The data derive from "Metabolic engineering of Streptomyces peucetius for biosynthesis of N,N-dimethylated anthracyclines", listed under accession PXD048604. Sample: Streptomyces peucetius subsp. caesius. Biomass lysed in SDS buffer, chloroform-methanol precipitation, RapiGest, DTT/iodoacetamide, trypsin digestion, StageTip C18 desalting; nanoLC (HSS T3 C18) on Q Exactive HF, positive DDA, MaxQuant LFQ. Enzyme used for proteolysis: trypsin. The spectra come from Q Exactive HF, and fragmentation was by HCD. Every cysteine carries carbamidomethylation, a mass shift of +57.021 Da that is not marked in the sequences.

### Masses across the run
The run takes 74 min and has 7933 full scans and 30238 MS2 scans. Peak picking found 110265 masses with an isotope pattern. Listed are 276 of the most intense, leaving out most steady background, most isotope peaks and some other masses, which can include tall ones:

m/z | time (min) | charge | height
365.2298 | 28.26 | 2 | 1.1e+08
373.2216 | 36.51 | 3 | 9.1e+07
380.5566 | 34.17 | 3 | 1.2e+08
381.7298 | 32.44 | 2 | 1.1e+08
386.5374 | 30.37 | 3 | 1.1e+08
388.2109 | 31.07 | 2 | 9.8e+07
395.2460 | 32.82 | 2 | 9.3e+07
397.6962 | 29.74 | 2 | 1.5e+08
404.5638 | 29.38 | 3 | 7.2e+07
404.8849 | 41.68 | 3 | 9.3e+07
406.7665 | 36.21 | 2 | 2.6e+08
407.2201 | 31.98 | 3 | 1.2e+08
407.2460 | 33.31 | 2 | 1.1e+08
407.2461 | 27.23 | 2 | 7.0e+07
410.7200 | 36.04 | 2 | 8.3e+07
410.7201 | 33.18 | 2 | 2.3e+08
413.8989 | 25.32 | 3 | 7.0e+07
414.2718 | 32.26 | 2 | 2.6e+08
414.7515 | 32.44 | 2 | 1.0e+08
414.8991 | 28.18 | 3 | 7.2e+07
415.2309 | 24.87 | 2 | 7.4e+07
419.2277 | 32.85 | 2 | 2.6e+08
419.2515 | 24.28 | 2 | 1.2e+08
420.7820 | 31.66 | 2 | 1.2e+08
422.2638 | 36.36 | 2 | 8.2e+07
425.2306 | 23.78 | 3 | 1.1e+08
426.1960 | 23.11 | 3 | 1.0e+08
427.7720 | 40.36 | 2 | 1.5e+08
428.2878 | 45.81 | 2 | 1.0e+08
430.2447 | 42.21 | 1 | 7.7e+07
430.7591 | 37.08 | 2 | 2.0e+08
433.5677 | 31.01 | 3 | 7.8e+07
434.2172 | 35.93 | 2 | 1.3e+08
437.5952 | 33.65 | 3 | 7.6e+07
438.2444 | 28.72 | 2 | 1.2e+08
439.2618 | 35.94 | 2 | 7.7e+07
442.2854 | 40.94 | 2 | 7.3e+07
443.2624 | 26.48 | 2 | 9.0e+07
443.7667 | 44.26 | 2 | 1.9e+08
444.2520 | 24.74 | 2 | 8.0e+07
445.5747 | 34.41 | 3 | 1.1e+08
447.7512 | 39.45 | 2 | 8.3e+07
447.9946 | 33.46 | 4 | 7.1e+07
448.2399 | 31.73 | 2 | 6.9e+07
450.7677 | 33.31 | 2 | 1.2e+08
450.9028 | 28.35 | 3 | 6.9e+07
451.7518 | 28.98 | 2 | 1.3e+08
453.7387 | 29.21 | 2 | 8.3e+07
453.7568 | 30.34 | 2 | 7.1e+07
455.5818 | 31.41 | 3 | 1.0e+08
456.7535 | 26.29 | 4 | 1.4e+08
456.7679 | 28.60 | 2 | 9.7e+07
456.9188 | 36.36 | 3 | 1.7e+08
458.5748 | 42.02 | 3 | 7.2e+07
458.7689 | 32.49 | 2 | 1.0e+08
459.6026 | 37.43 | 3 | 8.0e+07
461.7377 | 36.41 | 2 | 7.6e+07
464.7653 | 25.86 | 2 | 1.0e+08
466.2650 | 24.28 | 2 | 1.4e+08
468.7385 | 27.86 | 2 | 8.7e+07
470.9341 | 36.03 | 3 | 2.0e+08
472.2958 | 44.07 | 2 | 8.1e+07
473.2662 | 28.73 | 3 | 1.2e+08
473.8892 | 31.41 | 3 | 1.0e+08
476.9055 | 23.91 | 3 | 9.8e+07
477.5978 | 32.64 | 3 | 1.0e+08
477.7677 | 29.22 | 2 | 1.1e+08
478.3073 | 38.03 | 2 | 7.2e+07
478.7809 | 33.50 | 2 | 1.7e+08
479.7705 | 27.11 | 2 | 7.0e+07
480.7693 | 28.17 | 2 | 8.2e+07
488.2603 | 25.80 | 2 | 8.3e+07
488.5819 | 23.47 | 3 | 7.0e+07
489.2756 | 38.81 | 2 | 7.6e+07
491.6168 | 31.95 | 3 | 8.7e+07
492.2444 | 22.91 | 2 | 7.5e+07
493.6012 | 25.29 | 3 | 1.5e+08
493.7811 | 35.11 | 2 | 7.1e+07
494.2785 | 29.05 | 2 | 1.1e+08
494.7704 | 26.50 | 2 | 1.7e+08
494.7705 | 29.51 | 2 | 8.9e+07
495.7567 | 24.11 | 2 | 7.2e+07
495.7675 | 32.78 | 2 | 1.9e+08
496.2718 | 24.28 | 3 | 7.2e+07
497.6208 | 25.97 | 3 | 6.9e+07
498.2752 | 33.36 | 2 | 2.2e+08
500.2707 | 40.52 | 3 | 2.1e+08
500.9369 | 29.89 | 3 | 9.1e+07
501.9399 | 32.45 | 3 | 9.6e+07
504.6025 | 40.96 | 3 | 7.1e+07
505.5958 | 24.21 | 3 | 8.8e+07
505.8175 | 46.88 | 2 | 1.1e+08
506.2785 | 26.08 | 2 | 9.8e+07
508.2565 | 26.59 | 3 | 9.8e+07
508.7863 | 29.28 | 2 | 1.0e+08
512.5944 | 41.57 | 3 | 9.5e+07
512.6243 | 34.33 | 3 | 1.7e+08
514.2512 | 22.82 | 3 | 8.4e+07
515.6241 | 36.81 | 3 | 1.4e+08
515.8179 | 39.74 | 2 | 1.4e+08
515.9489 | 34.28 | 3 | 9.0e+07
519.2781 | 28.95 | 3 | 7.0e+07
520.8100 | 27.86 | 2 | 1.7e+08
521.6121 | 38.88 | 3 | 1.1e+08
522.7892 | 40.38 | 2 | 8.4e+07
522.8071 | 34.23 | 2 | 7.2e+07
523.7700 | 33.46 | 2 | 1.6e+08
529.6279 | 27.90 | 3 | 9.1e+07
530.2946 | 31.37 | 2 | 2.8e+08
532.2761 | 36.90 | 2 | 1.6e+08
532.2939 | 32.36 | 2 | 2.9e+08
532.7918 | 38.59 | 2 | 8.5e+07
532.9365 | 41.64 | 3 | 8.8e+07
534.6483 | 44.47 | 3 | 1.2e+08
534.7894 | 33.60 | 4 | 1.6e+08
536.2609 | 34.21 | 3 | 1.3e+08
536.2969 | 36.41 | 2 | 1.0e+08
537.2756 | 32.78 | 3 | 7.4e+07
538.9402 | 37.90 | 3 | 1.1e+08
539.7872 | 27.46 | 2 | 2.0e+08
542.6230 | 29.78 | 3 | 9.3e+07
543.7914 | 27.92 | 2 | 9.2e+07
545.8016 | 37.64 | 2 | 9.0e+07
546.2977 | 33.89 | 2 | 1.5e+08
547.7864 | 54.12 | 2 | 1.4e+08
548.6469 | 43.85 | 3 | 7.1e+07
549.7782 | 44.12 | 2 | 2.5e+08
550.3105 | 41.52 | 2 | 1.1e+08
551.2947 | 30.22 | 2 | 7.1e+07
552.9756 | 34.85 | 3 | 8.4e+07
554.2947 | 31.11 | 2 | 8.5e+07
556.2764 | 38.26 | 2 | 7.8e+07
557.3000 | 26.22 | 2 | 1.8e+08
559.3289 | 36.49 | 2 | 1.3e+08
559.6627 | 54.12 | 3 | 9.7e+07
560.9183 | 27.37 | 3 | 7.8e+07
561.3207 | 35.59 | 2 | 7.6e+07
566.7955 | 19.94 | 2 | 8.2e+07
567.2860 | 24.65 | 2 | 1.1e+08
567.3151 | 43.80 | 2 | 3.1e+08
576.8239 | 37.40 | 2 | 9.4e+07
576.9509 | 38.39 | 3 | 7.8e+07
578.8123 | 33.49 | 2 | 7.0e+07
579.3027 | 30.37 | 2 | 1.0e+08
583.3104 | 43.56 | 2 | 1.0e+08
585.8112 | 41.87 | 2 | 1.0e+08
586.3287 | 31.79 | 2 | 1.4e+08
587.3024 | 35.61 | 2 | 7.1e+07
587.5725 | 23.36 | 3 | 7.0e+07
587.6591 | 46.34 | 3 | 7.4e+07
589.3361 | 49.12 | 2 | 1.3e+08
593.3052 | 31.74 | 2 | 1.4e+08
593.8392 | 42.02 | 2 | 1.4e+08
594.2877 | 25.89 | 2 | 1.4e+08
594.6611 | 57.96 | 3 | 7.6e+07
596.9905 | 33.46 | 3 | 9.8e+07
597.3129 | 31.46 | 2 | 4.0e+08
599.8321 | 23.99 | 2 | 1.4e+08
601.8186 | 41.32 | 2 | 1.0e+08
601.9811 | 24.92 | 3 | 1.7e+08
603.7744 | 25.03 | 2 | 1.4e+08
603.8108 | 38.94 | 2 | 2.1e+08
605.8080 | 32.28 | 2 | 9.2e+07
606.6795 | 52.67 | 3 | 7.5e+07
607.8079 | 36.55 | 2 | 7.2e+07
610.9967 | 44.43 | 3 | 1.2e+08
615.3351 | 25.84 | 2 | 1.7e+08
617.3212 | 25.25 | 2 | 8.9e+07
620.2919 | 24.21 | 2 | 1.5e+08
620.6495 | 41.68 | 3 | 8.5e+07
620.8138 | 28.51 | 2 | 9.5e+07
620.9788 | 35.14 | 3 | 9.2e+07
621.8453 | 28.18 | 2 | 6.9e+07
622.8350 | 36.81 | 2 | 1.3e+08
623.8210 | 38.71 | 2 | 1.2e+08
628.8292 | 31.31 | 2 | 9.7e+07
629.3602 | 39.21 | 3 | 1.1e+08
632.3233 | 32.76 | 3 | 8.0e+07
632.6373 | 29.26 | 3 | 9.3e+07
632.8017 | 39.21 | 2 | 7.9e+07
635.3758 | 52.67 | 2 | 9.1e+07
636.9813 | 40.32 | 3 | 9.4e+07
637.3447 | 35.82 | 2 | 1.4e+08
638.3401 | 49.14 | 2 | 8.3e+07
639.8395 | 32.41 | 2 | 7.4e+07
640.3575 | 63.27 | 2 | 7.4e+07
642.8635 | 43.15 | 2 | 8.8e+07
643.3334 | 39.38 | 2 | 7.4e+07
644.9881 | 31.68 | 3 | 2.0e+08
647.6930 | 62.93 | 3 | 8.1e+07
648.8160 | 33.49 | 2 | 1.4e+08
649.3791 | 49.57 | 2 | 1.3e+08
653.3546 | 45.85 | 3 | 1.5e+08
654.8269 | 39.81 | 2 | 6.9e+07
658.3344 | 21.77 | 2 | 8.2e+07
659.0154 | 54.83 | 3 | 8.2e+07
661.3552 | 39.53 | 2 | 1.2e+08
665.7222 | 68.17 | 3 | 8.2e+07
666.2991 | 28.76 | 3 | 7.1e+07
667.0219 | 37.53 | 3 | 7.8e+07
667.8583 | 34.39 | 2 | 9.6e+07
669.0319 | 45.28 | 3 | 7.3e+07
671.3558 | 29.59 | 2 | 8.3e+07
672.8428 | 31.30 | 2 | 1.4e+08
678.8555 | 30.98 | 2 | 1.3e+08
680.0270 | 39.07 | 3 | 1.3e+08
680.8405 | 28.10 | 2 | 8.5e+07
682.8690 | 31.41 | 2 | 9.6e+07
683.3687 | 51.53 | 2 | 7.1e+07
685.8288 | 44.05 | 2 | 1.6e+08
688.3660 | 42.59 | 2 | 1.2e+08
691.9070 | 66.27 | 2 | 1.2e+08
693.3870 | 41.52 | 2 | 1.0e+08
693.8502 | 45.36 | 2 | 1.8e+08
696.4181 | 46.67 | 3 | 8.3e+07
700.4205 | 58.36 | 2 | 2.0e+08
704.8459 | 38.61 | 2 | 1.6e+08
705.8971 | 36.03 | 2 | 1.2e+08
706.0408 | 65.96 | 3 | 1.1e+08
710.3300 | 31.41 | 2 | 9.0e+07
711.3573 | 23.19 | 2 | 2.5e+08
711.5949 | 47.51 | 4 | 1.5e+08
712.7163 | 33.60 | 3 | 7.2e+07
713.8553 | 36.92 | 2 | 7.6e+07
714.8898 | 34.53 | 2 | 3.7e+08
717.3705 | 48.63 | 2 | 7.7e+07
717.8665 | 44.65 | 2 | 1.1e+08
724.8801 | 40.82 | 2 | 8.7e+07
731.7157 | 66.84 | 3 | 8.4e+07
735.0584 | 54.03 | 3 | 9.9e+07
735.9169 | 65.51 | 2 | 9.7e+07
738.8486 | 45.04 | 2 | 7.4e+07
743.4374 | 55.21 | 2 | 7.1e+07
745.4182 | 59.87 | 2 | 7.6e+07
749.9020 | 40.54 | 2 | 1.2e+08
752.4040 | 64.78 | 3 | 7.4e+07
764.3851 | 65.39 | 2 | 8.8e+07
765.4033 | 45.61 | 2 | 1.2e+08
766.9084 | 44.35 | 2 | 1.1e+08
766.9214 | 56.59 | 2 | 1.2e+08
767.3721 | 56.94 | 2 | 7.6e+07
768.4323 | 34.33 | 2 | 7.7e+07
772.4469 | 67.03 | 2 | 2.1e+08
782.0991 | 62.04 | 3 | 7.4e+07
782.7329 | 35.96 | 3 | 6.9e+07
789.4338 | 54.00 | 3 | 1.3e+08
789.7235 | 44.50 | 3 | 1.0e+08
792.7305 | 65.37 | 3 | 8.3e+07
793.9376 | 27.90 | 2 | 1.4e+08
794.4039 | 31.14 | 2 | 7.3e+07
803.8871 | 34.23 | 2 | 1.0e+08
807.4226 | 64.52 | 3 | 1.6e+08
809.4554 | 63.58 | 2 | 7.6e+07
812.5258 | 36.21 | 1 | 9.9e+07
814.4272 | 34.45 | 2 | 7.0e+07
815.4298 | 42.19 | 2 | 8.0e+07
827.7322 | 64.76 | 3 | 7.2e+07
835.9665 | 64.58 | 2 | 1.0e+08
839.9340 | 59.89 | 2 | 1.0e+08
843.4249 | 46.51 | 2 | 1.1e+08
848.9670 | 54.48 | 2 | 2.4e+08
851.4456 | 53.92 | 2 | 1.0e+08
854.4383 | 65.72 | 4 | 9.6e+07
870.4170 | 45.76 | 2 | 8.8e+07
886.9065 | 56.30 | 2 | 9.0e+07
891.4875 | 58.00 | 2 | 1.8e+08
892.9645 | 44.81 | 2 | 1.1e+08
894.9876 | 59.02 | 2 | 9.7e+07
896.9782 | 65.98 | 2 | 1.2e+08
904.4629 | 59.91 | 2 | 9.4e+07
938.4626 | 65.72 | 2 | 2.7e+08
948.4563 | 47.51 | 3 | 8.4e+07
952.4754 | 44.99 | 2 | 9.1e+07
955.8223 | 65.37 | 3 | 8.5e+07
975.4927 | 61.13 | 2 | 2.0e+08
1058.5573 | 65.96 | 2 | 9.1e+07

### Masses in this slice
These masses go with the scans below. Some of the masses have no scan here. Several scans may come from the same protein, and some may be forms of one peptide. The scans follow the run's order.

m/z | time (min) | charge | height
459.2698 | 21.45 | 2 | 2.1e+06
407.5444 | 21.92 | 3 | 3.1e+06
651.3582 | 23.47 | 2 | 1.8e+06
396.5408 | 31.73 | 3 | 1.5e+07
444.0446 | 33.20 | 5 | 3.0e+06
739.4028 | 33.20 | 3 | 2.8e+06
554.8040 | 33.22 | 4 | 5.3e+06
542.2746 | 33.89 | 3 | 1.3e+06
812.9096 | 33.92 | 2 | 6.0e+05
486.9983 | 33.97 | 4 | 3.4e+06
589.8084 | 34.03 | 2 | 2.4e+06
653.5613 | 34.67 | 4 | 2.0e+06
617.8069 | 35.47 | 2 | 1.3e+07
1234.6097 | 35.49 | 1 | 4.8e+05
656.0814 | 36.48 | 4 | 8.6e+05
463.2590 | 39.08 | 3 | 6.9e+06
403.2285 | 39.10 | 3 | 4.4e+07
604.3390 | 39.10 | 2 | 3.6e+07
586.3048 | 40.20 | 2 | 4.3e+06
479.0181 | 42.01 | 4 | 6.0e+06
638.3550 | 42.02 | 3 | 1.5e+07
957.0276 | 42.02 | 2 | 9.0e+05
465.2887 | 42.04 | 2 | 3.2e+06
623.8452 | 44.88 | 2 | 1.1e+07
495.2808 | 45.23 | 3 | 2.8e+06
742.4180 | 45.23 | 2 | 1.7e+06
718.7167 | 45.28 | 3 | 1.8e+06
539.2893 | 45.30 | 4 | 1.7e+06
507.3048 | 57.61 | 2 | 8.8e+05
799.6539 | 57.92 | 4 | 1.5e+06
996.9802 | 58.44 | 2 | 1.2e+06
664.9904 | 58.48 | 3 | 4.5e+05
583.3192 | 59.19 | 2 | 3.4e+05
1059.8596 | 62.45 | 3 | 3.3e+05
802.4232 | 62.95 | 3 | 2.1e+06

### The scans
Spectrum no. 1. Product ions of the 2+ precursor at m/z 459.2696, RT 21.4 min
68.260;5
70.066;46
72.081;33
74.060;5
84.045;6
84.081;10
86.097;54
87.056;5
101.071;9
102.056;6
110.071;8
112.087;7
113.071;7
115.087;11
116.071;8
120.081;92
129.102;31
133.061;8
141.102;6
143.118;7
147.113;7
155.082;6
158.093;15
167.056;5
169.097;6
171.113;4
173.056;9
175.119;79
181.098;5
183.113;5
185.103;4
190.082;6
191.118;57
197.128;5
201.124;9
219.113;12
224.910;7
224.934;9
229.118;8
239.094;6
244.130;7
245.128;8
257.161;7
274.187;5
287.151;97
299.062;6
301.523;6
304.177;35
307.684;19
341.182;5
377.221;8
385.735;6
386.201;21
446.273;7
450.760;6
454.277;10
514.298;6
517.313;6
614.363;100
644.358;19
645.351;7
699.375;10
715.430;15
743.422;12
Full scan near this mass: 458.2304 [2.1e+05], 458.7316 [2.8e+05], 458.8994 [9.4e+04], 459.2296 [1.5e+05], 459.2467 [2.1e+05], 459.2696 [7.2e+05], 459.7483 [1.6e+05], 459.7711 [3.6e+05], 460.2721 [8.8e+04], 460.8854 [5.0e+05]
Matches:
1. FRPATAVR (near certain, 99%)
Annotated peaks: y6 at 614.363, b2-NH3 at 287.151, imm F at 120.081, y1 at 175.119, imm P at 70.066, b2 at 304.177, imm V at 72.081, y6 2+ at 307.684, b6 at 644.358, y1-NH3 at 158.093, a7 at 715.430, b7 at 743.422, y7-NH3 2+ at 377.221, internal AV-CO at 143.118, imm R-NH3 at 112.087, internal ATA at 244.130, y2-NH3 at 257.161, y4 at 446.273, y5 at 517.313, internal PA at 169.097, y7 2+ at 385.735, internal PA-CO at 141.102, p-NH3 2+ at 450.760, imm T at 74.060, y2 at 274.187, internal PATA at 341.182, internal AV at 171.113

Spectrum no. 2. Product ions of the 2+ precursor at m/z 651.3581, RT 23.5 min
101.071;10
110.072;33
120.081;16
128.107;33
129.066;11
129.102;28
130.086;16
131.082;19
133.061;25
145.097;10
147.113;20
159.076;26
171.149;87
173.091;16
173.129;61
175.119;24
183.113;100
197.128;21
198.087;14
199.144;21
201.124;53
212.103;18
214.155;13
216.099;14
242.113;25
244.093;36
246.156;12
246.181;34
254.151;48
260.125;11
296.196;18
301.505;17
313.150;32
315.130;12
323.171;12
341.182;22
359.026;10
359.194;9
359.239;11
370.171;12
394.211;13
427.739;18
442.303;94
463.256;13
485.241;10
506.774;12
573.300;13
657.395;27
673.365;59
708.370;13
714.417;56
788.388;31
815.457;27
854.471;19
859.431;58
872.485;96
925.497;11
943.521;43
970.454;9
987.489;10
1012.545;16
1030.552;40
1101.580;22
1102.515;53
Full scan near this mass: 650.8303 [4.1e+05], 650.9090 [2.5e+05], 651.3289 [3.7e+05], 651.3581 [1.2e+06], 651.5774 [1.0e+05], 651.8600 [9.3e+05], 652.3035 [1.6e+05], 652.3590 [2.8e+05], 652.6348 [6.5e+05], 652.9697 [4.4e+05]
Matches:
1. VTASAGTGGGTPVVK (near certain, 99%)
Annotated peaks: b2-H2O at 183.113, y10 at 872.485, y4 at 442.303, a2 at 173.129, y8 at 714.417, b2 at 201.124, b3-H2O at 254.151, y11 at 943.521, y12 at 1030.552, y2 at 246.181, internal GGTP at 313.150, y1-H2O at 129.102, y7 at 657.395, y9 at 815.457, internal AS at 159.076, internal TAS-H2O at 242.113, y13 at 1101.580, b4-H2O at 341.182, internal PV at 197.128, y1 at 147.113, y10-H2O at 854.471, internal AS-CO at 131.082, y10-H2O 2+ at 427.739, internal PVV at 296.196, y12-H2O at 1012.545, y1-NH3 at 130.086, internal TA at 173.091, internal SAG at 216.099, internal SAG-H2O at 198.087, y11-H2O 2+ at 463.256, y12-H2O 2+ at 506.774, internal AG at 129.066, internal TAS at 260.125, internal AG-CO at 101.071, internal TA-CO at 145.097, b4 at 359.194
Likely also present: VVNQADGQELAR (2+), giving y1 at 175.119, b2 at 199.144, y2 at 246.156, y3 at 359.239, y6 at 673.365, y7 at 788.388, y8 at 859.431, y9 at 987.489

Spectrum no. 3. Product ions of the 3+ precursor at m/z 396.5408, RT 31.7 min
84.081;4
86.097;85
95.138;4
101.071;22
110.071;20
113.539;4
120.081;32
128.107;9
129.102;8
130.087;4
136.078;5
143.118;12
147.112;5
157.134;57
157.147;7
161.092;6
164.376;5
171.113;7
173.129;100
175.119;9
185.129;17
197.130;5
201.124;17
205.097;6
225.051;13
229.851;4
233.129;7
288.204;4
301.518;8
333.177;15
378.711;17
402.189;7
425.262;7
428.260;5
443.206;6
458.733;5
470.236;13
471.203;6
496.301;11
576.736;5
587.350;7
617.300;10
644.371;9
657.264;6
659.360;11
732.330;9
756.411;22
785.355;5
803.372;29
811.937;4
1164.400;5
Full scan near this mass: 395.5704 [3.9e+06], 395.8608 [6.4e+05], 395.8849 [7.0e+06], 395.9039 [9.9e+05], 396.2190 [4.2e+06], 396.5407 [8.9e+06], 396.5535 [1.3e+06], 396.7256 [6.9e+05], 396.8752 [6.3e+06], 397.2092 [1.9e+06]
Matches:
1. TVALADFHGEK (near certain, 99%)
Annotated peaks: a2 at 173.129, imm L/I at 86.097, internal AL-CO at 157.134, imm F at 120.081, y7 at 803.372, imm H at 110.071, b2 at 201.124, internal AL at 185.129, y3 at 333.177, y4 at 470.236, internal VA-CO at 143.118, y5 at 617.300, y6 at 732.330, y1-H2O at 129.102, internal VA at 171.113, y7 2+ at 402.189, y8 2+ at 458.733, y7-H2O at 785.355, y1 at 147.112, imm K-NH3 at 84.081, y1-NH3 at 130.087

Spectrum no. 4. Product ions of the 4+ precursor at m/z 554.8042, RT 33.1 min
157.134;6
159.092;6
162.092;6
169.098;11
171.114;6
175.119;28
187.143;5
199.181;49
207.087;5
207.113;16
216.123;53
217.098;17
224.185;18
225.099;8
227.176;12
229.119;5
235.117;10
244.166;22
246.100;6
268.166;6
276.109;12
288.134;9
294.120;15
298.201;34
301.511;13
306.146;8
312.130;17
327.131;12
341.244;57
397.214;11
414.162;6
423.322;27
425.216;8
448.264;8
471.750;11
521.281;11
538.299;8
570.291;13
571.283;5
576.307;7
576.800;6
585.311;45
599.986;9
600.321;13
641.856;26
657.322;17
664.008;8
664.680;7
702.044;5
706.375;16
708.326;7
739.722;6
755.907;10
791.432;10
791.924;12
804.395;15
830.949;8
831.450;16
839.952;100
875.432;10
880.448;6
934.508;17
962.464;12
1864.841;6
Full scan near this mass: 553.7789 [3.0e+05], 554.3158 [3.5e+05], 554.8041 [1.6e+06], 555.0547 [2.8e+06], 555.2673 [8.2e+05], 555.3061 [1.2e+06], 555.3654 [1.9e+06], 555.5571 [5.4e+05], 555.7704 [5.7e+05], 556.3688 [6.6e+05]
Matches:
1. LLSSHPAVEIGAVTAHSSAGRR (very likely, 90%)
Annotated peaks: y17 2+ at 839.952, a2 at 199.181, y12 2+ at 585.311, y1 at 175.119, y13 2+ at 641.856, internal SSH at 312.130, b9 at 934.508, y17-NH3 2+ at 831.450, internal SSH-H2O at 294.120, b2 at 227.176, y9 2+ at 471.750, y10 2+ at 521.281, y16 2+ at 791.432, y15 2+ at 755.907, y20 3+ at 664.008, internal LSSH at 425.216, y17-H2O 2+ at 830.949, b5 at 538.299, y12-H2O 2+ at 576.307, internal PAV at 268.166, y12-NH3 2+ at 576.800
Likely also present: FSAFSPNDPK (2+), giving y2 at 244.166, b3 at 306.146, y5 at 570.291, y6 at 657.322, y7 at 804.395, y8 at 875.432, y9 at 962.464

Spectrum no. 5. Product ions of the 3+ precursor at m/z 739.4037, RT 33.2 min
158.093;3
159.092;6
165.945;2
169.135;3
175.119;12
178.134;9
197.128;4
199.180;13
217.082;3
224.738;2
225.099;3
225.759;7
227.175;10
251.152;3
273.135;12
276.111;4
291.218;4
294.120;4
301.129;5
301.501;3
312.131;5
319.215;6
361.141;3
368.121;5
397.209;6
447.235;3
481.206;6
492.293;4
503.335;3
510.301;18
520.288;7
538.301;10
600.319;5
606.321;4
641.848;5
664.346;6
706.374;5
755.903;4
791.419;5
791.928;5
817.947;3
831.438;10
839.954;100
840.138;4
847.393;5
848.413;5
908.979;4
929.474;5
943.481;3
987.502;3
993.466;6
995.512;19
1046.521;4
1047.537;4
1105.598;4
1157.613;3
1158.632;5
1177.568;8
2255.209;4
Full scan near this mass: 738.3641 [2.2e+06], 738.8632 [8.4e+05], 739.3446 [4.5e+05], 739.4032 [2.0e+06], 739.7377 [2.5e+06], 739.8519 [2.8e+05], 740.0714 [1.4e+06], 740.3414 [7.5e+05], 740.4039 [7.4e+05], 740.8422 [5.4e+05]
The same neutral mass as scan 4, in a different charge state and at about the same time. Recurring here: scan 4's b2, b5, y1, y13 2+, y15 2+, y16 2+ and y17 2+.
Matches:
1. LLSSHPAVEIGAVTAHSSAGRR (very likely, 90%)
Annotated peaks: y17 2+ at 839.954, y20 2+ at 995.512, a5 at 510.301, a2 at 199.180, y1 at 175.119, y17-NH3 2+ at 831.438, b2 at 227.175, b5 at 538.301, b5-H2O at 520.288, internal PAVE at 397.209, y16 2+ M+1 at 791.928, y16 2+ at 791.419, internal SSH at 312.131, y13 2+ at 641.848, y14 2+ at 706.374, internal SSH-H2O at 294.120, y15 2+ at 755.903, b20 2+ at 943.481, b12-H2O at 1157.613, internal SH at 225.099, y1-NH3 at 158.093

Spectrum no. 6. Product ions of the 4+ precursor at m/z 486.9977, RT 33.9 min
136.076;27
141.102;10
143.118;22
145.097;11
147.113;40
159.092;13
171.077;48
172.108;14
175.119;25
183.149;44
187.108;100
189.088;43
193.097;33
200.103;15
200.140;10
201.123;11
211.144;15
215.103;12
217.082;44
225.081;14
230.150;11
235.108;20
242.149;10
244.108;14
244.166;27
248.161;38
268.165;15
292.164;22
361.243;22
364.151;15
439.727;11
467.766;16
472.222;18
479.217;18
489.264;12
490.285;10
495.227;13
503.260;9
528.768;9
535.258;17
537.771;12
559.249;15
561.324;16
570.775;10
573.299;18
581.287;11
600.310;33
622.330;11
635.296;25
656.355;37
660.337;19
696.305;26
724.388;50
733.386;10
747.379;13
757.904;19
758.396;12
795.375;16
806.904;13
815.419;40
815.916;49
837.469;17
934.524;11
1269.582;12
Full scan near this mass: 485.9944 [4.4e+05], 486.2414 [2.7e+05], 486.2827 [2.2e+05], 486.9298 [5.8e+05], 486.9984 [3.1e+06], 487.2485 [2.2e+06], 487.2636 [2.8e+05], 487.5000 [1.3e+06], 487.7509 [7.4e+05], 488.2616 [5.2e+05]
Matches: no confident match

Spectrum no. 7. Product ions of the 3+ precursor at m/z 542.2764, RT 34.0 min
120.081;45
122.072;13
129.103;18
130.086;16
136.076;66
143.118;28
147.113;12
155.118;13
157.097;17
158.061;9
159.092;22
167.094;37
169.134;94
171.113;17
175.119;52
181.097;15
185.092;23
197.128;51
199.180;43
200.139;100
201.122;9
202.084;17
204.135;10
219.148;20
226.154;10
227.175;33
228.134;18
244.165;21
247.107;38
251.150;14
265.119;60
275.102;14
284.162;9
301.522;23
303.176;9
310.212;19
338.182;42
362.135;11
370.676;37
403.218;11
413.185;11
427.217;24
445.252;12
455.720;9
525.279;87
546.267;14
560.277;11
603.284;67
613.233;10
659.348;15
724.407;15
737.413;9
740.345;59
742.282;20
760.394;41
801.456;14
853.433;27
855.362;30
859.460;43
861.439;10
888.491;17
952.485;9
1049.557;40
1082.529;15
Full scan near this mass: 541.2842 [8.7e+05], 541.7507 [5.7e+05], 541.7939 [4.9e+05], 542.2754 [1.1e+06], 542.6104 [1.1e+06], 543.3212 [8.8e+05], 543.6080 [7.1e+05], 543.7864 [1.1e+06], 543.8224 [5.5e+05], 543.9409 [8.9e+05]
Matches:
1. EYSPVPVLHGGGQER (near certain, 99%)
Annotated peaks: y10 2+ at 525.279, y6 at 603.284, imm Y at 136.076, a2 at 265.119, y7 at 740.345, y1 at 175.119, y10 at 1049.557, y7 2+ at 370.676, y8 at 853.433, y8 2+ at 427.217, internal PVL at 310.212, b2-H2O at 275.102, y5 at 546.267, b3-H2O at 362.135, internal SPV at 284.162, y9 at 952.485

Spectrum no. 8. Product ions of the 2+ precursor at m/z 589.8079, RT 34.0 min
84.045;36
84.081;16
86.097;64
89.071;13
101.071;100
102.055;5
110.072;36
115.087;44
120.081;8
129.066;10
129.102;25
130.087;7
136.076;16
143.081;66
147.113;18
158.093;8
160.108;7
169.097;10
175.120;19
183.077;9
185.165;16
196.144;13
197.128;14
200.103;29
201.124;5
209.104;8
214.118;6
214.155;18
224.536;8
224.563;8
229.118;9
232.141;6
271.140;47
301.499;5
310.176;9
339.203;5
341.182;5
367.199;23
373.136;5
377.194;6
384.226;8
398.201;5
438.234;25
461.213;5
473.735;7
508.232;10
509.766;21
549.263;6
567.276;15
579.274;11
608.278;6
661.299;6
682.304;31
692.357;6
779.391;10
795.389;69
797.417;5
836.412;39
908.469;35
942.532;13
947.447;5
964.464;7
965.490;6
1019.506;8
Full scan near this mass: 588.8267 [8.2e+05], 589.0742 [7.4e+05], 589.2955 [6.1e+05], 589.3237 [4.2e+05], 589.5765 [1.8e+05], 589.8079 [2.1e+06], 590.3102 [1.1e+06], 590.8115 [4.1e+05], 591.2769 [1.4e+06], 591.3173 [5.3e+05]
Matches:
1. AAQILDEAGYK (near certain, 99%)
Annotated peaks: imm Q at 101.071, y7 at 795.389, b2 at 143.081, imm L/I at 86.097, b3 at 271.140, a2 at 115.087, imm E-H2O at 84.045, y8 at 908.469, y6 at 682.304, internal AQ at 200.103, y4 at 438.234, y1-H2O at 129.102, y3 at 367.199, y9-H2O 2+ at 509.766, y1 at 147.113, imm Y at 136.076, imm K-NH3 at 84.081, y5 at 567.276, internal AG at 129.066, internal LD at 229.118, y2 at 310.176, b4 at 384.226, y9-NH3 at 1019.506, y1-NH3 at 130.087, y5-H2O at 549.263, internal DEAG at 373.136, imm E at 102.055, y7 2+ at 398.201, internal LD-CO at 201.124

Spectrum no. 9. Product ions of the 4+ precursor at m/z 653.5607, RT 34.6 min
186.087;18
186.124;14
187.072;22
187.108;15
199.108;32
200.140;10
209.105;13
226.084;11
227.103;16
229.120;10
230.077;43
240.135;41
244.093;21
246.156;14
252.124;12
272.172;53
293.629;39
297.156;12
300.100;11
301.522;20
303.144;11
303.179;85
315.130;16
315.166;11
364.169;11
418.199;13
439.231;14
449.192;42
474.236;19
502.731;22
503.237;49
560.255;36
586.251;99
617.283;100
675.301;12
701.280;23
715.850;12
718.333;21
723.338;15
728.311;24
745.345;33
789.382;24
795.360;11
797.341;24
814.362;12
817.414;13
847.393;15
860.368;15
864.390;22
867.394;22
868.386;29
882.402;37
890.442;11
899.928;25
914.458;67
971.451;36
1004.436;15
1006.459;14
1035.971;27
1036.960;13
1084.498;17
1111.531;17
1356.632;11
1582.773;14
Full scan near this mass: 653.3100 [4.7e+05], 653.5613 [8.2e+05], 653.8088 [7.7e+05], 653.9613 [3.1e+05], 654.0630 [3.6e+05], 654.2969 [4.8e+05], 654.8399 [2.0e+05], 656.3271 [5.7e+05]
Matches:
1. AGGEKPEGSGYFYRPTVLDHCNR isolated at M+1 (near certain, 99%)
Annotated peaks: y4 at 586.251, y3 at 449.192, y4 2+ at 293.629, y16 2+ at 971.451, y17 2+ at 1035.971, y12 2+ at 789.382, y6-NH3 at 797.341, y5 at 701.280, internal GGE at 244.093, b3 at 186.087, y18 2+ at 1084.498, y9 at 1111.531, b4 at 315.130, y18 3+ at 723.338, y11 2+ at 715.850, internal GEK-H2O at 297.156, y6 at 814.362, internal GEK at 315.166, b9-H2O at 795.360, internal GGE-H2O at 226.084

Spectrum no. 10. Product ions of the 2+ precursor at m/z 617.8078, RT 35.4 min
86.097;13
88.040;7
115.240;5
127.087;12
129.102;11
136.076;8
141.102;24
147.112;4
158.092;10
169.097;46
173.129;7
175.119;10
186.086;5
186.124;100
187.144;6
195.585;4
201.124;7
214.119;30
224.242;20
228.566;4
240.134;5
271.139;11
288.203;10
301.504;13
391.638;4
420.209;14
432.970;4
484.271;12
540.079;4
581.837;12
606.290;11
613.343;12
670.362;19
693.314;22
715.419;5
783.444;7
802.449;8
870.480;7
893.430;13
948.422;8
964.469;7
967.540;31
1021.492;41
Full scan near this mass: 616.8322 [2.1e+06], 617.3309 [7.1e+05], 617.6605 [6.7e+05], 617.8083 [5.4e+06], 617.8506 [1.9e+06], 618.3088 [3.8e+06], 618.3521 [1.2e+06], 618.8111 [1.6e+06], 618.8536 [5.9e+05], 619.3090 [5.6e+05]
Matches:
1. NVGASISWSGEK (near certain, 99%)
Annotated peaks: a2 at 186.124, y10 at 1021.492, b2 at 214.119, y6 at 693.314, y4 at 420.209, imm L/I at 86.097, y8 at 893.430, y1-H2O at 129.102, y5 at 606.290, b3 at 271.139, internal SI at 201.124, internal SI-CO at 173.129, y9 at 964.469, y1 at 147.112

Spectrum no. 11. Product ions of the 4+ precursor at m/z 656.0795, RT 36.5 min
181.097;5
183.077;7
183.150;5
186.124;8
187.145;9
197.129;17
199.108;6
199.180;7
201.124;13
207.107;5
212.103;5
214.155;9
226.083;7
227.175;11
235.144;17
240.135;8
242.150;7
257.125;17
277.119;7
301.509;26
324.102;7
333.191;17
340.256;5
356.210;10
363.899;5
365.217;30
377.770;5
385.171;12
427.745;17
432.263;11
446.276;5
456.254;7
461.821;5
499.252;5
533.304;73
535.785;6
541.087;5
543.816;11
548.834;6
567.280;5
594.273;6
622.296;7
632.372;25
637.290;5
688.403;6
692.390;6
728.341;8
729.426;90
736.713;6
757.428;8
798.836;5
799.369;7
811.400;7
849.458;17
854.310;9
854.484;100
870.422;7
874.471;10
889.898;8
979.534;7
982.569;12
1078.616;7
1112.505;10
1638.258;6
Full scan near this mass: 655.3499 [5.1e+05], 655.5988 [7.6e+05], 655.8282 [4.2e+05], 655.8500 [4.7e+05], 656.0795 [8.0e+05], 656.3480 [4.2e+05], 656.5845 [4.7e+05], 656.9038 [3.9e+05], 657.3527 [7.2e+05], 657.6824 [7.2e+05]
Matches: no confident match

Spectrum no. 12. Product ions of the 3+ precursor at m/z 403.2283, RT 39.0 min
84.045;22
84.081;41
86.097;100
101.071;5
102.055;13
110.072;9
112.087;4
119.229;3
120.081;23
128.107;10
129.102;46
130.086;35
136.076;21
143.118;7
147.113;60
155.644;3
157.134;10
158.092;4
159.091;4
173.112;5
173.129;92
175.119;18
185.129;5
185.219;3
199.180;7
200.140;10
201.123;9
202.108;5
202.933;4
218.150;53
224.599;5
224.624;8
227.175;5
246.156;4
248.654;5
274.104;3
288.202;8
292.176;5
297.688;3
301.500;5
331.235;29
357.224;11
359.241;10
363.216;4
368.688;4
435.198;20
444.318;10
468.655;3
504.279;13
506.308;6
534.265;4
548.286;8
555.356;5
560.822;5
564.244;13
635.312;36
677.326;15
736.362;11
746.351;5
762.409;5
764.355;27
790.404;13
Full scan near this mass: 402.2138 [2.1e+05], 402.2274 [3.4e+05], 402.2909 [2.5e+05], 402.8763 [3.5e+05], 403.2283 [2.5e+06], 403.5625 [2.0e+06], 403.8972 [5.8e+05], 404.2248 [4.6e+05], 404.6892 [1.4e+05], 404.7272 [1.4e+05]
Matches:
1. SIRYDELLAK (near certain, 99%)
Annotated peaks: imm L/I at 86.097, a2 at 173.129, y1 at 147.113, y2 at 218.150, y1-H2O at 129.102, imm K-NH3 at 84.081, b5 at 635.312, y1-NH3 at 130.086, y3 at 331.235, b6 at 764.355, imm E-H2O at 84.045, imm Y at 136.076, internal RYD at 435.198, internal RYDE at 564.244, y8 2+ at 504.279, imm E at 102.055, a6 at 736.362, b3 at 357.224, y4 at 444.318, y2-H2O at 200.140, internal LA-CO at 157.134, b2 at 201.123, internal IRYD at 548.286, internal LL-CO at 199.180, internal LL at 227.175, y5-H2O at 555.356, internal LA at 185.129, y9 2+ at 560.822, b6-H2O at 746.351, imm R-NH3 at 112.087

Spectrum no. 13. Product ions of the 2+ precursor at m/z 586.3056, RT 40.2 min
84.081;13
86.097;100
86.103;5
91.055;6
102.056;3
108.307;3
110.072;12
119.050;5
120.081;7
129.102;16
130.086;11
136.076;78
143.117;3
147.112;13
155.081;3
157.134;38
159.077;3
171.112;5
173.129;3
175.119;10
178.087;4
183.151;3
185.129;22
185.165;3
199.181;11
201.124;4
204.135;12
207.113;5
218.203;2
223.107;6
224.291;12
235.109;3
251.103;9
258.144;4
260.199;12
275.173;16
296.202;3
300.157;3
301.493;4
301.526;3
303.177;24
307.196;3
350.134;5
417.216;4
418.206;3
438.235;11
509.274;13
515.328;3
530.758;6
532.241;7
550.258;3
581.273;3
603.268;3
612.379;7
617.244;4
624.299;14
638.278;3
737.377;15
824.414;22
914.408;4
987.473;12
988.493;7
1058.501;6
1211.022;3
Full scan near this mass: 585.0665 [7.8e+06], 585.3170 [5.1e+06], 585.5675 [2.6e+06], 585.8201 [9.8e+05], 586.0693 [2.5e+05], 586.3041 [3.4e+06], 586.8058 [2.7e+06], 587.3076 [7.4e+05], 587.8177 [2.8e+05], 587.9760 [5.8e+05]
Matches:
1. LAYSLDAYAGK (near certain, 99%)
Annotated peaks: imm L/I at 86.097, imm Y at 136.076, a2 at 157.134, y8 at 824.414, b2 at 185.129, y1-H2O at 129.102, y3 at 275.173, y7 at 737.377, y6 at 624.299, imm K-NH3 at 84.081, y1 at 147.112, y5 at 509.274, y9 at 987.473, y2 at 204.135, y1-NH3 at 130.086, y4 at 438.235, internal YS at 251.103, internal YS-CO at 223.107, y10 at 1058.501, internal AY-CO at 207.113, internal DAY at 350.134, y3-NH3 at 258.144, internal SL at 201.124, b4-H2O at 417.216, internal LDA at 300.157, internal SL-CO at 173.129, internal AY at 235.109

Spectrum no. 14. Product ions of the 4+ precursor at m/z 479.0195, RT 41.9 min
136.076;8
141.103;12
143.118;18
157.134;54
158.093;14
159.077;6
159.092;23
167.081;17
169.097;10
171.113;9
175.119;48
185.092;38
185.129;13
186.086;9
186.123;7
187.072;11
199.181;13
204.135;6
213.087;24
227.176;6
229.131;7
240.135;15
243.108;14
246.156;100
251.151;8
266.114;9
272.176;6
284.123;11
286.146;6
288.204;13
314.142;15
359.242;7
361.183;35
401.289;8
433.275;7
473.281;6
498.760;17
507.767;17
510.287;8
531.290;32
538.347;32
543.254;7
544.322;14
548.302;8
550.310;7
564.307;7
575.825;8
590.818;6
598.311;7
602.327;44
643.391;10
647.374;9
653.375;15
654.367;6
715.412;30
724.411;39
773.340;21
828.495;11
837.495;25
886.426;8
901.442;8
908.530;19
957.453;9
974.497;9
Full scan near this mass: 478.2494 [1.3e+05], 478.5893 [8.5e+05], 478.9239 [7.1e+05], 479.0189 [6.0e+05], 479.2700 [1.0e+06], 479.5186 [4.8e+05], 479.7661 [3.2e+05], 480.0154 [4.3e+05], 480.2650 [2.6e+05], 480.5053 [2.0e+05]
Matches:
1. ALGRAEETEKLIAGIDAR (near certain, 99%)
Annotated peaks: y2 at 246.156, a2 at 157.134, y1 at 175.119, y6 at 602.327, y3 at 361.183, y5 at 531.290, y7 at 715.412, y1-NH3 at 158.093, b2 at 185.129, y8 at 828.495, y2-NH3 at 229.131, b11-H2O 2+ at 590.818
Likely also present: DPAGGQALADHLLR (3+), giving b2 at 213.087, b3 at 284.123, y2 at 288.204, y3 at 401.289, y4 at 538.347, y5 at 653.375, y6 at 724.411, y7 at 837.495, y8 at 908.530

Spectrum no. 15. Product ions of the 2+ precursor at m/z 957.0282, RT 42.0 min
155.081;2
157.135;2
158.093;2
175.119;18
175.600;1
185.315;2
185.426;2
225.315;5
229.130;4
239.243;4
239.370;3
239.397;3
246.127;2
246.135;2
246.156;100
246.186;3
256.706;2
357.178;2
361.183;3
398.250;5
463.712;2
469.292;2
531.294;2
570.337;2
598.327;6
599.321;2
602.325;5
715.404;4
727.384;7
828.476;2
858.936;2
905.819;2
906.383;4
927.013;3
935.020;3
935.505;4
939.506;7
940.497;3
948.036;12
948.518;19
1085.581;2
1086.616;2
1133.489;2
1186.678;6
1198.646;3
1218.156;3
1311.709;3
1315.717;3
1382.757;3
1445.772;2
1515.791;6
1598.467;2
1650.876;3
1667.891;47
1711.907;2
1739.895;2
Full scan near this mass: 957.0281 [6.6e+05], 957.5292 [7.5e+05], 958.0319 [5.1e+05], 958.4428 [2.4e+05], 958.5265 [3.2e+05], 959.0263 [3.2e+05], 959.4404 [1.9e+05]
Same neutral mass as scan 14, in a different charge state and at about the same time. The peaks in common include that scan's y1, y2, y3, y5, y6 and y7.
Matches:
1. ALGRAEETEKLIAGIDAR (near certain, 99%)
Annotated peaks: y2 at 246.156, b16 at 1667.891, p-NH3 2+ at 948.518, y1 at 175.119, p-H2O 2+ at 948.036, b7 at 727.384, y11 at 1186.678, b6 at 598.327, y14 at 1515.791, b4 at 398.250, y6 at 602.325, y2-NH3 at 229.130, y7 at 715.404, y12 at 1315.717, b11 at 1198.646, b16-NH3 at 1650.876, b12 at 1311.709, y3 at 361.183, b13 at 1382.757, y5 at 531.294, a6 at 570.337, a2 at 157.135, y16-NH3 at 1711.907, y1-NH3 at 158.093, internal AGID at 357.178, b5 at 469.292

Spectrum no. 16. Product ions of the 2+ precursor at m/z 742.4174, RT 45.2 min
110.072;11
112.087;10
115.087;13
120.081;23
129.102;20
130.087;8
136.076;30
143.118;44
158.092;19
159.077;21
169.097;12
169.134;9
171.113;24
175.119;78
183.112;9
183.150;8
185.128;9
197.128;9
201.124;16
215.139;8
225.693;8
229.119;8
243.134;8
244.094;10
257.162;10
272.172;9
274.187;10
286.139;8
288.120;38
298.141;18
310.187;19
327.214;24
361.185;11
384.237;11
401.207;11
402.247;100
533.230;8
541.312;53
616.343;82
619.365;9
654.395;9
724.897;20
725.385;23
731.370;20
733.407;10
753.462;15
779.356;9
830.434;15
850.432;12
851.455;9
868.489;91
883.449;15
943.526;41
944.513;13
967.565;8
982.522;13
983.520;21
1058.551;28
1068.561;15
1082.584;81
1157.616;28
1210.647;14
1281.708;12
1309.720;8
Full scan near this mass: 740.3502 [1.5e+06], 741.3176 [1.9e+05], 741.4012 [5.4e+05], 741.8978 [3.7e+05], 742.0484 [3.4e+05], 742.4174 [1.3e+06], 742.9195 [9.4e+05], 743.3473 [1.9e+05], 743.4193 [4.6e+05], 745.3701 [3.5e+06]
Matches:
1. GIRVDLVDVDQVR (near certain, 99%)
Annotated peaks: y3 at 402.247, b8 at 868.489, y5 at 616.343, b10 at 1082.584, y1 at 175.119, b5 at 541.312, a2 at 143.118, y8 at 943.526, y10 at 1157.616, y9 at 1058.551, b2 at 171.113, b3 at 327.214, y6 at 731.370, y1-NH3 at 158.092, b3-NH3 at 310.187, internal DL-CO at 201.124, b7 at 753.462, y7 at 830.434, b11 at 1210.647, y3-H2O at 384.237, y2 at 274.187, y2-NH3 at 257.162, internal DQ at 244.094, imm R-NH3 at 112.087, p-H2O 2+ at 733.407, b8-NH3 at 851.455, b6 at 654.395, b12 at 1309.720, internal DL at 229.119, b9 at 967.565

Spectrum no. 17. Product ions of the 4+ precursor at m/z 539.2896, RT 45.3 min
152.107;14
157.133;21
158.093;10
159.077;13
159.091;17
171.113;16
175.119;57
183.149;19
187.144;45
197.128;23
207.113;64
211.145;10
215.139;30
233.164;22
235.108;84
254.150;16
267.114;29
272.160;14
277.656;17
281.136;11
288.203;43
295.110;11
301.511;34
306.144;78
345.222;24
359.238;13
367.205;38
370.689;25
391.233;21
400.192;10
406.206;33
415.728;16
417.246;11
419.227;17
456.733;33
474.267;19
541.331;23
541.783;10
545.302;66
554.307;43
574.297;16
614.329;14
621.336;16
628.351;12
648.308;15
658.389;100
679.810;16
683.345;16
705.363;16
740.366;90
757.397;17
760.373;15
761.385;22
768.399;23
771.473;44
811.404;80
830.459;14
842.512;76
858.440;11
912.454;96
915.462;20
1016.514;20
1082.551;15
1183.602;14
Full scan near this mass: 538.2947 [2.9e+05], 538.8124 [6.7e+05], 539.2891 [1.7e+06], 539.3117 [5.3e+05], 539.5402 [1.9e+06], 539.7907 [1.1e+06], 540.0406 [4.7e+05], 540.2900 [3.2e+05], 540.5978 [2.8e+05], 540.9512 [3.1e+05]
Matches:
1. LTENRFPLTGLTAGEHELR (near certain, 99%)
Annotated peaks: y8 at 912.454, y6 at 740.366, y7 at 811.404, y1 at 175.119, a2 at 187.144, y2 at 288.203, y4 at 554.307, y8 2+ at 456.733, y7 2+ at 406.206, b2 at 215.139, y6 2+ at 370.689, b2-H2O at 197.128, b6 at 761.385, y4 2+ at 277.656, y5 at 683.345, internal LTG-H2O at 254.150, y10 at 1082.551, b5 at 614.329, y11 at 1183.602, internal LTG at 272.160, b7 at 858.440, y3 at 417.246, y10 2+ at 541.783, y1-NH3 at 158.093, internal ENR at 400.192
Likely also present: YAAILAEGLR (2+), giving b2 at 235.108, b3 at 306.144, y3 at 345.222, b4 at 419.227, y4 at 474.267, y5 at 545.302, y6 at 658.389, y7 at 771.473, y8 at 842.512

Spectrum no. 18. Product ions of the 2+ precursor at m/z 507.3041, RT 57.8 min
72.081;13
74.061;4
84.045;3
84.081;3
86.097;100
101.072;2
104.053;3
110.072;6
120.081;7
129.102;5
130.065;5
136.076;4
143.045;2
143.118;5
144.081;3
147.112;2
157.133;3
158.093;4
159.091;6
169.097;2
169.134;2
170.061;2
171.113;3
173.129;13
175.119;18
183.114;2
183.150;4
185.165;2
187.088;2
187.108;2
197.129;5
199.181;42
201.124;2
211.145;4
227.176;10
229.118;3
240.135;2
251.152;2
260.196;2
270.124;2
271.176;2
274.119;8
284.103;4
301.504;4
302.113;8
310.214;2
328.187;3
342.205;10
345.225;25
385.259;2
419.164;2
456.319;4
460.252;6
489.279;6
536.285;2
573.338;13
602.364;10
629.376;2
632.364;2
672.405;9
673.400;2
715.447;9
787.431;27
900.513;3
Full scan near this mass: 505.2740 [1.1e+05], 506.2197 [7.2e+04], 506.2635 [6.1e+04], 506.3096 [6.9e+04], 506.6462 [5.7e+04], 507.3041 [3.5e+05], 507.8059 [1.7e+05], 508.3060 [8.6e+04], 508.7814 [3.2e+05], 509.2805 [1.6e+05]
Matches:
1. LLDVLDGLR (near certain, 99%)
Annotated peaks: imm L/I at 86.097, a2 at 199.181, y7 at 787.431, y3 at 345.225, y1 at 175.119, y5 at 573.338, imm V at 72.081, b3 at 342.205, b2 at 227.176, y6 at 672.405, y4 at 460.252, internal GL-CO at 143.118, y1-NH3 at 158.093, internal GL at 171.113, internal LD at 229.118, y8 at 900.513, internal LDV at 328.187, internal LD-CO at 201.124, y2-NH3 at 271.176

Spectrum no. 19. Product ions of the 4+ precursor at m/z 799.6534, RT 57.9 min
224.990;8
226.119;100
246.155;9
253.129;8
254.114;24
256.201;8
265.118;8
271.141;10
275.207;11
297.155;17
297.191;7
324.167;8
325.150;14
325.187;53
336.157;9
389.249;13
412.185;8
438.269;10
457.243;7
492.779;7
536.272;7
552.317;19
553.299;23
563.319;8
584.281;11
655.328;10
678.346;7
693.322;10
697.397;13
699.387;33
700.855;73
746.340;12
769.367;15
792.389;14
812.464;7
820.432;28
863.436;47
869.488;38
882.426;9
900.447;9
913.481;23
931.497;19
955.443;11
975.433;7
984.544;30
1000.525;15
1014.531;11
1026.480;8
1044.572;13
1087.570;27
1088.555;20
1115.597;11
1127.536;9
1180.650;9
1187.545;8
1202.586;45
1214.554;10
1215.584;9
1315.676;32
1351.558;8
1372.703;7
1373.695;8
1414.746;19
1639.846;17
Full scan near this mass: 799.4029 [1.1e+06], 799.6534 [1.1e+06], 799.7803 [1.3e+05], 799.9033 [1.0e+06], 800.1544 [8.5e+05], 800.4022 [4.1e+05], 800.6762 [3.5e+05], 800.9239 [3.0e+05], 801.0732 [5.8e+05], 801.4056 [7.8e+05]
Matches:
1. QAAASTAYNDKTYAVPQVIDSMGIFYNKK isolated at M+1 (near certain, 99%)
Annotated peaks: internal VPQ at 325.187, y10 at 1202.586, y7 at 869.488, y5 at 699.387, y11 at 1315.676, y14 2+ at 820.432, y9 at 1087.570, b3-NH3 at 254.114, internal PQVID at 553.299, y4 at 552.317, y12 at 1414.746, y14 at 1639.846, y8 at 1000.525, b15-H2O 2+ at 769.367, b4-NH3 at 325.150, y3 at 389.249, b8-H2O at 746.340, y2 at 275.207, internal PQVI at 438.269, b3 at 271.141, b13 2+ at 693.322, internal TAY at 336.157, b17-NH3 2+ at 882.426, b4-H2O at 324.167, b3-H2O at 253.129, b5-NH3 at 412.185, b10-H2O at 975.433, y6 at 812.464

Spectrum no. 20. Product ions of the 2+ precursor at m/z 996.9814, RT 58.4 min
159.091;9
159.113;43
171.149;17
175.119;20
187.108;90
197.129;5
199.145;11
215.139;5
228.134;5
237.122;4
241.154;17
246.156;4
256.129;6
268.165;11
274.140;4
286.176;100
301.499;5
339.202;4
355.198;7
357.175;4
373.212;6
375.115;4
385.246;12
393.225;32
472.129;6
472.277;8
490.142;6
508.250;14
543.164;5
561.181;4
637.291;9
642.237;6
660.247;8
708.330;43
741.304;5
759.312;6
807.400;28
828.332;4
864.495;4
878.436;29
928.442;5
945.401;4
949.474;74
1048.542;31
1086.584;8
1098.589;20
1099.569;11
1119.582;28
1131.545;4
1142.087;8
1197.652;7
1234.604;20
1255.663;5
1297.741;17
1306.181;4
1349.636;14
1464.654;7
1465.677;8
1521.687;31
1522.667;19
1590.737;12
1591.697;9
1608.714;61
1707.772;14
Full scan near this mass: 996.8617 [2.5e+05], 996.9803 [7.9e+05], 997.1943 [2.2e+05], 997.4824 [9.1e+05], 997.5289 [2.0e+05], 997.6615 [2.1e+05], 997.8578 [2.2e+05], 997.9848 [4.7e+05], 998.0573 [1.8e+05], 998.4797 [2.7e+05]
Matches:
1. SVVVSGDDDAVAAVAEDFAR (near certain, 99%)
Annotated peaks: b3 at 286.176, b2 at 187.108, y9 at 949.474, y16 at 1608.714, y6 at 708.330, a2 at 159.113, y3 at 393.225, y15 at 1521.687, y10 at 1048.542, y8 at 878.436, y11 at 1119.582, y7 at 807.400, y12 at 1234.604, y1 at 175.119, internal VV-CO at 171.149, y17 at 1707.772, y13 at 1349.636, y4 at 508.250, b4 at 385.246, b3-H2O at 268.165, internal VV at 199.145, y5 at 637.291, y16-NH3 at 1591.697, b5 at 472.277, y14 at 1464.654, internal SGDD at 375.115, internal DAVA at 357.175, y2 at 246.156

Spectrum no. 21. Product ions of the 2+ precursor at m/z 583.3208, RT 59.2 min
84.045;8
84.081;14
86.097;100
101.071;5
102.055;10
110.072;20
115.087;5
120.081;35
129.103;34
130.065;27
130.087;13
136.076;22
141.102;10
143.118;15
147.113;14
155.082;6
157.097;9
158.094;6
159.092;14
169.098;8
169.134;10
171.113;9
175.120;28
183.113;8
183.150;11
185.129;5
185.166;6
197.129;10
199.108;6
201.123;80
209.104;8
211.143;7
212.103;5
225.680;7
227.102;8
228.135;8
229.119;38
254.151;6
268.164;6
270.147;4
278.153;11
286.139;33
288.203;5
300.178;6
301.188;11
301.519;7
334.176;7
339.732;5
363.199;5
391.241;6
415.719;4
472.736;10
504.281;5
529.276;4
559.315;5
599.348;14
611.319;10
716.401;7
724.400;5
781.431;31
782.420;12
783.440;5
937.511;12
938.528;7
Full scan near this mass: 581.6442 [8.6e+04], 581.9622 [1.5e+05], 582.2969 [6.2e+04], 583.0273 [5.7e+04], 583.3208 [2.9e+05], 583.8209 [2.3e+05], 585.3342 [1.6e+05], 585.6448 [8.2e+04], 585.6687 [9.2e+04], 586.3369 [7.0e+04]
Matches:
1. DLGVGLGYLMK (near certain, 99%)
Annotated peaks: imm L/I at 86.097, a2 at 201.123, b2 at 229.119, y1-H2O at 129.103, b3 at 286.139, y7 at 781.431, imm Y at 136.076, internal LG-CO at 143.118, y1 at 147.113, imm K-NH3 at 84.081, y1-NH3 at 130.087, y9 at 937.511, y2 at 278.153, y5 at 611.319, internal GV at 157.097, internal LG at 171.113, internal GLG at 228.135, internal LGY at 334.176, y3 at 391.241, y6 at 724.400

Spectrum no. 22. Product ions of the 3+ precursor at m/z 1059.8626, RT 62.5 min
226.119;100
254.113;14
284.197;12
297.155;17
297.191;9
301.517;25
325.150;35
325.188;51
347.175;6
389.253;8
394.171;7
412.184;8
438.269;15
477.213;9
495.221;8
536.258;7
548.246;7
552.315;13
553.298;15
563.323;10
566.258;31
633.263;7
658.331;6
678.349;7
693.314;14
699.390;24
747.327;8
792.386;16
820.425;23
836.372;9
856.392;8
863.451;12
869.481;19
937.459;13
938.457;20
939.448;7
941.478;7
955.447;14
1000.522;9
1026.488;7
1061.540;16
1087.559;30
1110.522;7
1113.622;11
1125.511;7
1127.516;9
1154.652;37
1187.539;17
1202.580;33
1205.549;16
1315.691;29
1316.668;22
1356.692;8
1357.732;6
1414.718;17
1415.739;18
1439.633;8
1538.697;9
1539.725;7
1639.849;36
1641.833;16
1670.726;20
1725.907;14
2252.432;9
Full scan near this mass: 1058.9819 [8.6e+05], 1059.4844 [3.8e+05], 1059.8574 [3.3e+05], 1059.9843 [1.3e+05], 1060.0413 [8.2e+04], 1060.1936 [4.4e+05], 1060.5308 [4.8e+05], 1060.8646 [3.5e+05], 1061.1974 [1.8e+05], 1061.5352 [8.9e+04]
Matches:
1. [Gln->pyro-Glu]-QAAASTAYNDKTYAVPQVIDSMGIFYNKK (near certain, 99%)
Annotated peaks: a3 at 226.119, internal VPQ at 325.188, y14 at 1639.849, b4 at 325.150, y10 at 1202.580, b7-H2O at 566.258, y9 at 1087.559, y11 at 1315.691, y5 at 699.390, y14 2+ at 820.425, y7 at 869.481, a4 at 297.155, b12-H2O at 1187.539, y12 at 1414.718, b12 at 1205.549, internal PQVID at 553.298, internal PQVI at 438.269, b3 at 254.113, y4 at 552.315, y8 at 1000.522, b15 at 1538.697, b14 at 1439.633, y3 at 389.253, b5 at 412.184, b6-H2O at 495.221, b8 at 747.327, b5-H2O at 394.171, y11 2+ at 658.331

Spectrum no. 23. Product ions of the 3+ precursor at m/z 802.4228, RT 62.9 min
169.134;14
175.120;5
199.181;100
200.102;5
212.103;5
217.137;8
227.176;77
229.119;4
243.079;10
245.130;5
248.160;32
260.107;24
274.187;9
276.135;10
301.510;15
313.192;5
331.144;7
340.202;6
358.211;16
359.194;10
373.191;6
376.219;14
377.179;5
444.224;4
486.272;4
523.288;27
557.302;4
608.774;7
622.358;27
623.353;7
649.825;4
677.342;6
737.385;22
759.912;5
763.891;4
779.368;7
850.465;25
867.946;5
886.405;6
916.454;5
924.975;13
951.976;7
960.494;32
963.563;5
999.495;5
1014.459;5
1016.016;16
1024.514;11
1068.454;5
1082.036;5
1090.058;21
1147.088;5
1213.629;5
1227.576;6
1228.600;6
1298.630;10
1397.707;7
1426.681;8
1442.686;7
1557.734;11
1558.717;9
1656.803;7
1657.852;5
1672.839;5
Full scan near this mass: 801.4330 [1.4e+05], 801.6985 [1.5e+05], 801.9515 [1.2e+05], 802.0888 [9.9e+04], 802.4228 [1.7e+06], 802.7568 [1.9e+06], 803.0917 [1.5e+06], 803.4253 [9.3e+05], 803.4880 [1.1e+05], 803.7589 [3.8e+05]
Matches:
1. ILMQANSEDRVNAILDVFQTK (near certain, 99%)
Annotated peaks: a2 at 199.181, b2 at 227.176, y2 at 248.160, y17 2+ at 960.494, y4 at 523.288, y5 at 622.358, y7 at 850.465, internal MQ at 260.107, y6 at 737.385, y19 2+ at 1090.058, y18-NH3 2+ at 1016.016, b3 at 358.211, y3 at 376.219, y16 2+ at 924.975, y18 2+ at 1024.514, y3-NH3 at 359.194, internal FQ at 276.135, internal LM-CO at 217.137, b13 at 1442.686, internal MQA at 331.144, y17-NH3 2+ at 951.976, internal LMQ at 373.191, b3-H2O at 340.202, b12-H2O 2+ at 677.342, y8 at 963.563, y15 2+ at 867.946, y13 2+ at 759.912, internal LM at 245.130, internal FQT at 377.179, internal QA at 200.102, y16-NH3 2+ at 916.454, b4 at 486.272, internal LMQA at 444.224, internal LD at 229.119, b5 at 557.302

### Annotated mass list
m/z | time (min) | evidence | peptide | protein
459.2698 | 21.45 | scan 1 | FRPATAVR | -
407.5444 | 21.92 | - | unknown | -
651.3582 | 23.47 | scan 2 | VTASAGTGGGTPVVK | -
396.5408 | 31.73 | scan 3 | TVALADFHGEK | -
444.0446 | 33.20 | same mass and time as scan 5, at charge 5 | LLSSHPAVEIGAVTAHSSAGRR | -
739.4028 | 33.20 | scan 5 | LLSSHPAVEIGAVTAHSSAGRR | -
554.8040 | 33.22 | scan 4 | LLSSHPAVEIGAVTAHSSAGRR | -
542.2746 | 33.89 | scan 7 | EYSPVPVLHGGGQER | Cysteine desulfurase (A0ABY6ICX7)
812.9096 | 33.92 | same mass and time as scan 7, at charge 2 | EYSPVPVLHGGGQER | Cysteine desulfurase (A0ABY6ICX7)
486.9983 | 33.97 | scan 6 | unknown | -
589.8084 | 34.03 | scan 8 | AAQILDEAGYK | -
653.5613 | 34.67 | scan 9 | AGGEKPEGSGYFYRPTVLDHCNR isolated at M+1 | -
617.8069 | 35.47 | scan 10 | NVGASISWSGEK | Nucleotide-binding protein OGH68_21505 (A0ABY6I9V0)
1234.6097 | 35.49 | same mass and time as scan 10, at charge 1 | NVGASISWSGEK | Nucleotide-binding protein OGH68_21505 (A0ABY6I9V0)
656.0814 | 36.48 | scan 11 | unknown | -
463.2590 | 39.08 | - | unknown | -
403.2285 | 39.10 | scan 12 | SIRYDELLAK | -
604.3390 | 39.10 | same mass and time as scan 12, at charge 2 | SIRYDELLAK | -
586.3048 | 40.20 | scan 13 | LAYSLDAYAGK | -
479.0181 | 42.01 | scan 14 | ALGRAEETEKLIAGIDAR | -
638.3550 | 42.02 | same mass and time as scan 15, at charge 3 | ALGRAEETEKLIAGIDAR | -
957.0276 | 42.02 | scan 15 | ALGRAEETEKLIAGIDAR | -
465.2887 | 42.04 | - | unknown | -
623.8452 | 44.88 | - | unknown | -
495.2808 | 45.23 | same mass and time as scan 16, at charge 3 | GIRVDLVDVDQVR | khpA
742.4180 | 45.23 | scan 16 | GIRVDLVDVDQVR | khpA
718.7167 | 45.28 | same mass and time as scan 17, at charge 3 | LTENRFPLTGLTAGEHELR | -
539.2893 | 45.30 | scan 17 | LTENRFPLTGLTAGEHELR | -
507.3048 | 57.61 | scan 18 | LLDVLDGLR | -
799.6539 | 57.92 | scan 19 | QAAASTAYNDKTYAVPQVIDSMGIFYNKK isolated at M+1 | -
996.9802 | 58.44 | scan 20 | SVVVSGDDDAVAAVAEDFAR | -
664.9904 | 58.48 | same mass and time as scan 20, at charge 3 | SVVVSGDDDAVAAVAEDFAR | -
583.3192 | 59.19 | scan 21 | DLGVGLGYLMK | -
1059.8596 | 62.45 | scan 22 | [Gln->pyro-Glu]-QAAASTAYNDKTYAVPQVIDSMGIFYNKK | -
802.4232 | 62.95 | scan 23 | ILMQANSEDRVNAILDVFQTK | Nucleotide-binding protein OGH68_21505 (A0ABY6I9V0)

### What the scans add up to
- Scans 10 and 23: 2 peptides of Nucleotide-binding protein OGH68_21505 (OGH68_21505, A0ABY6I9V0). These scans cover residues 36-68 of its 162 residues.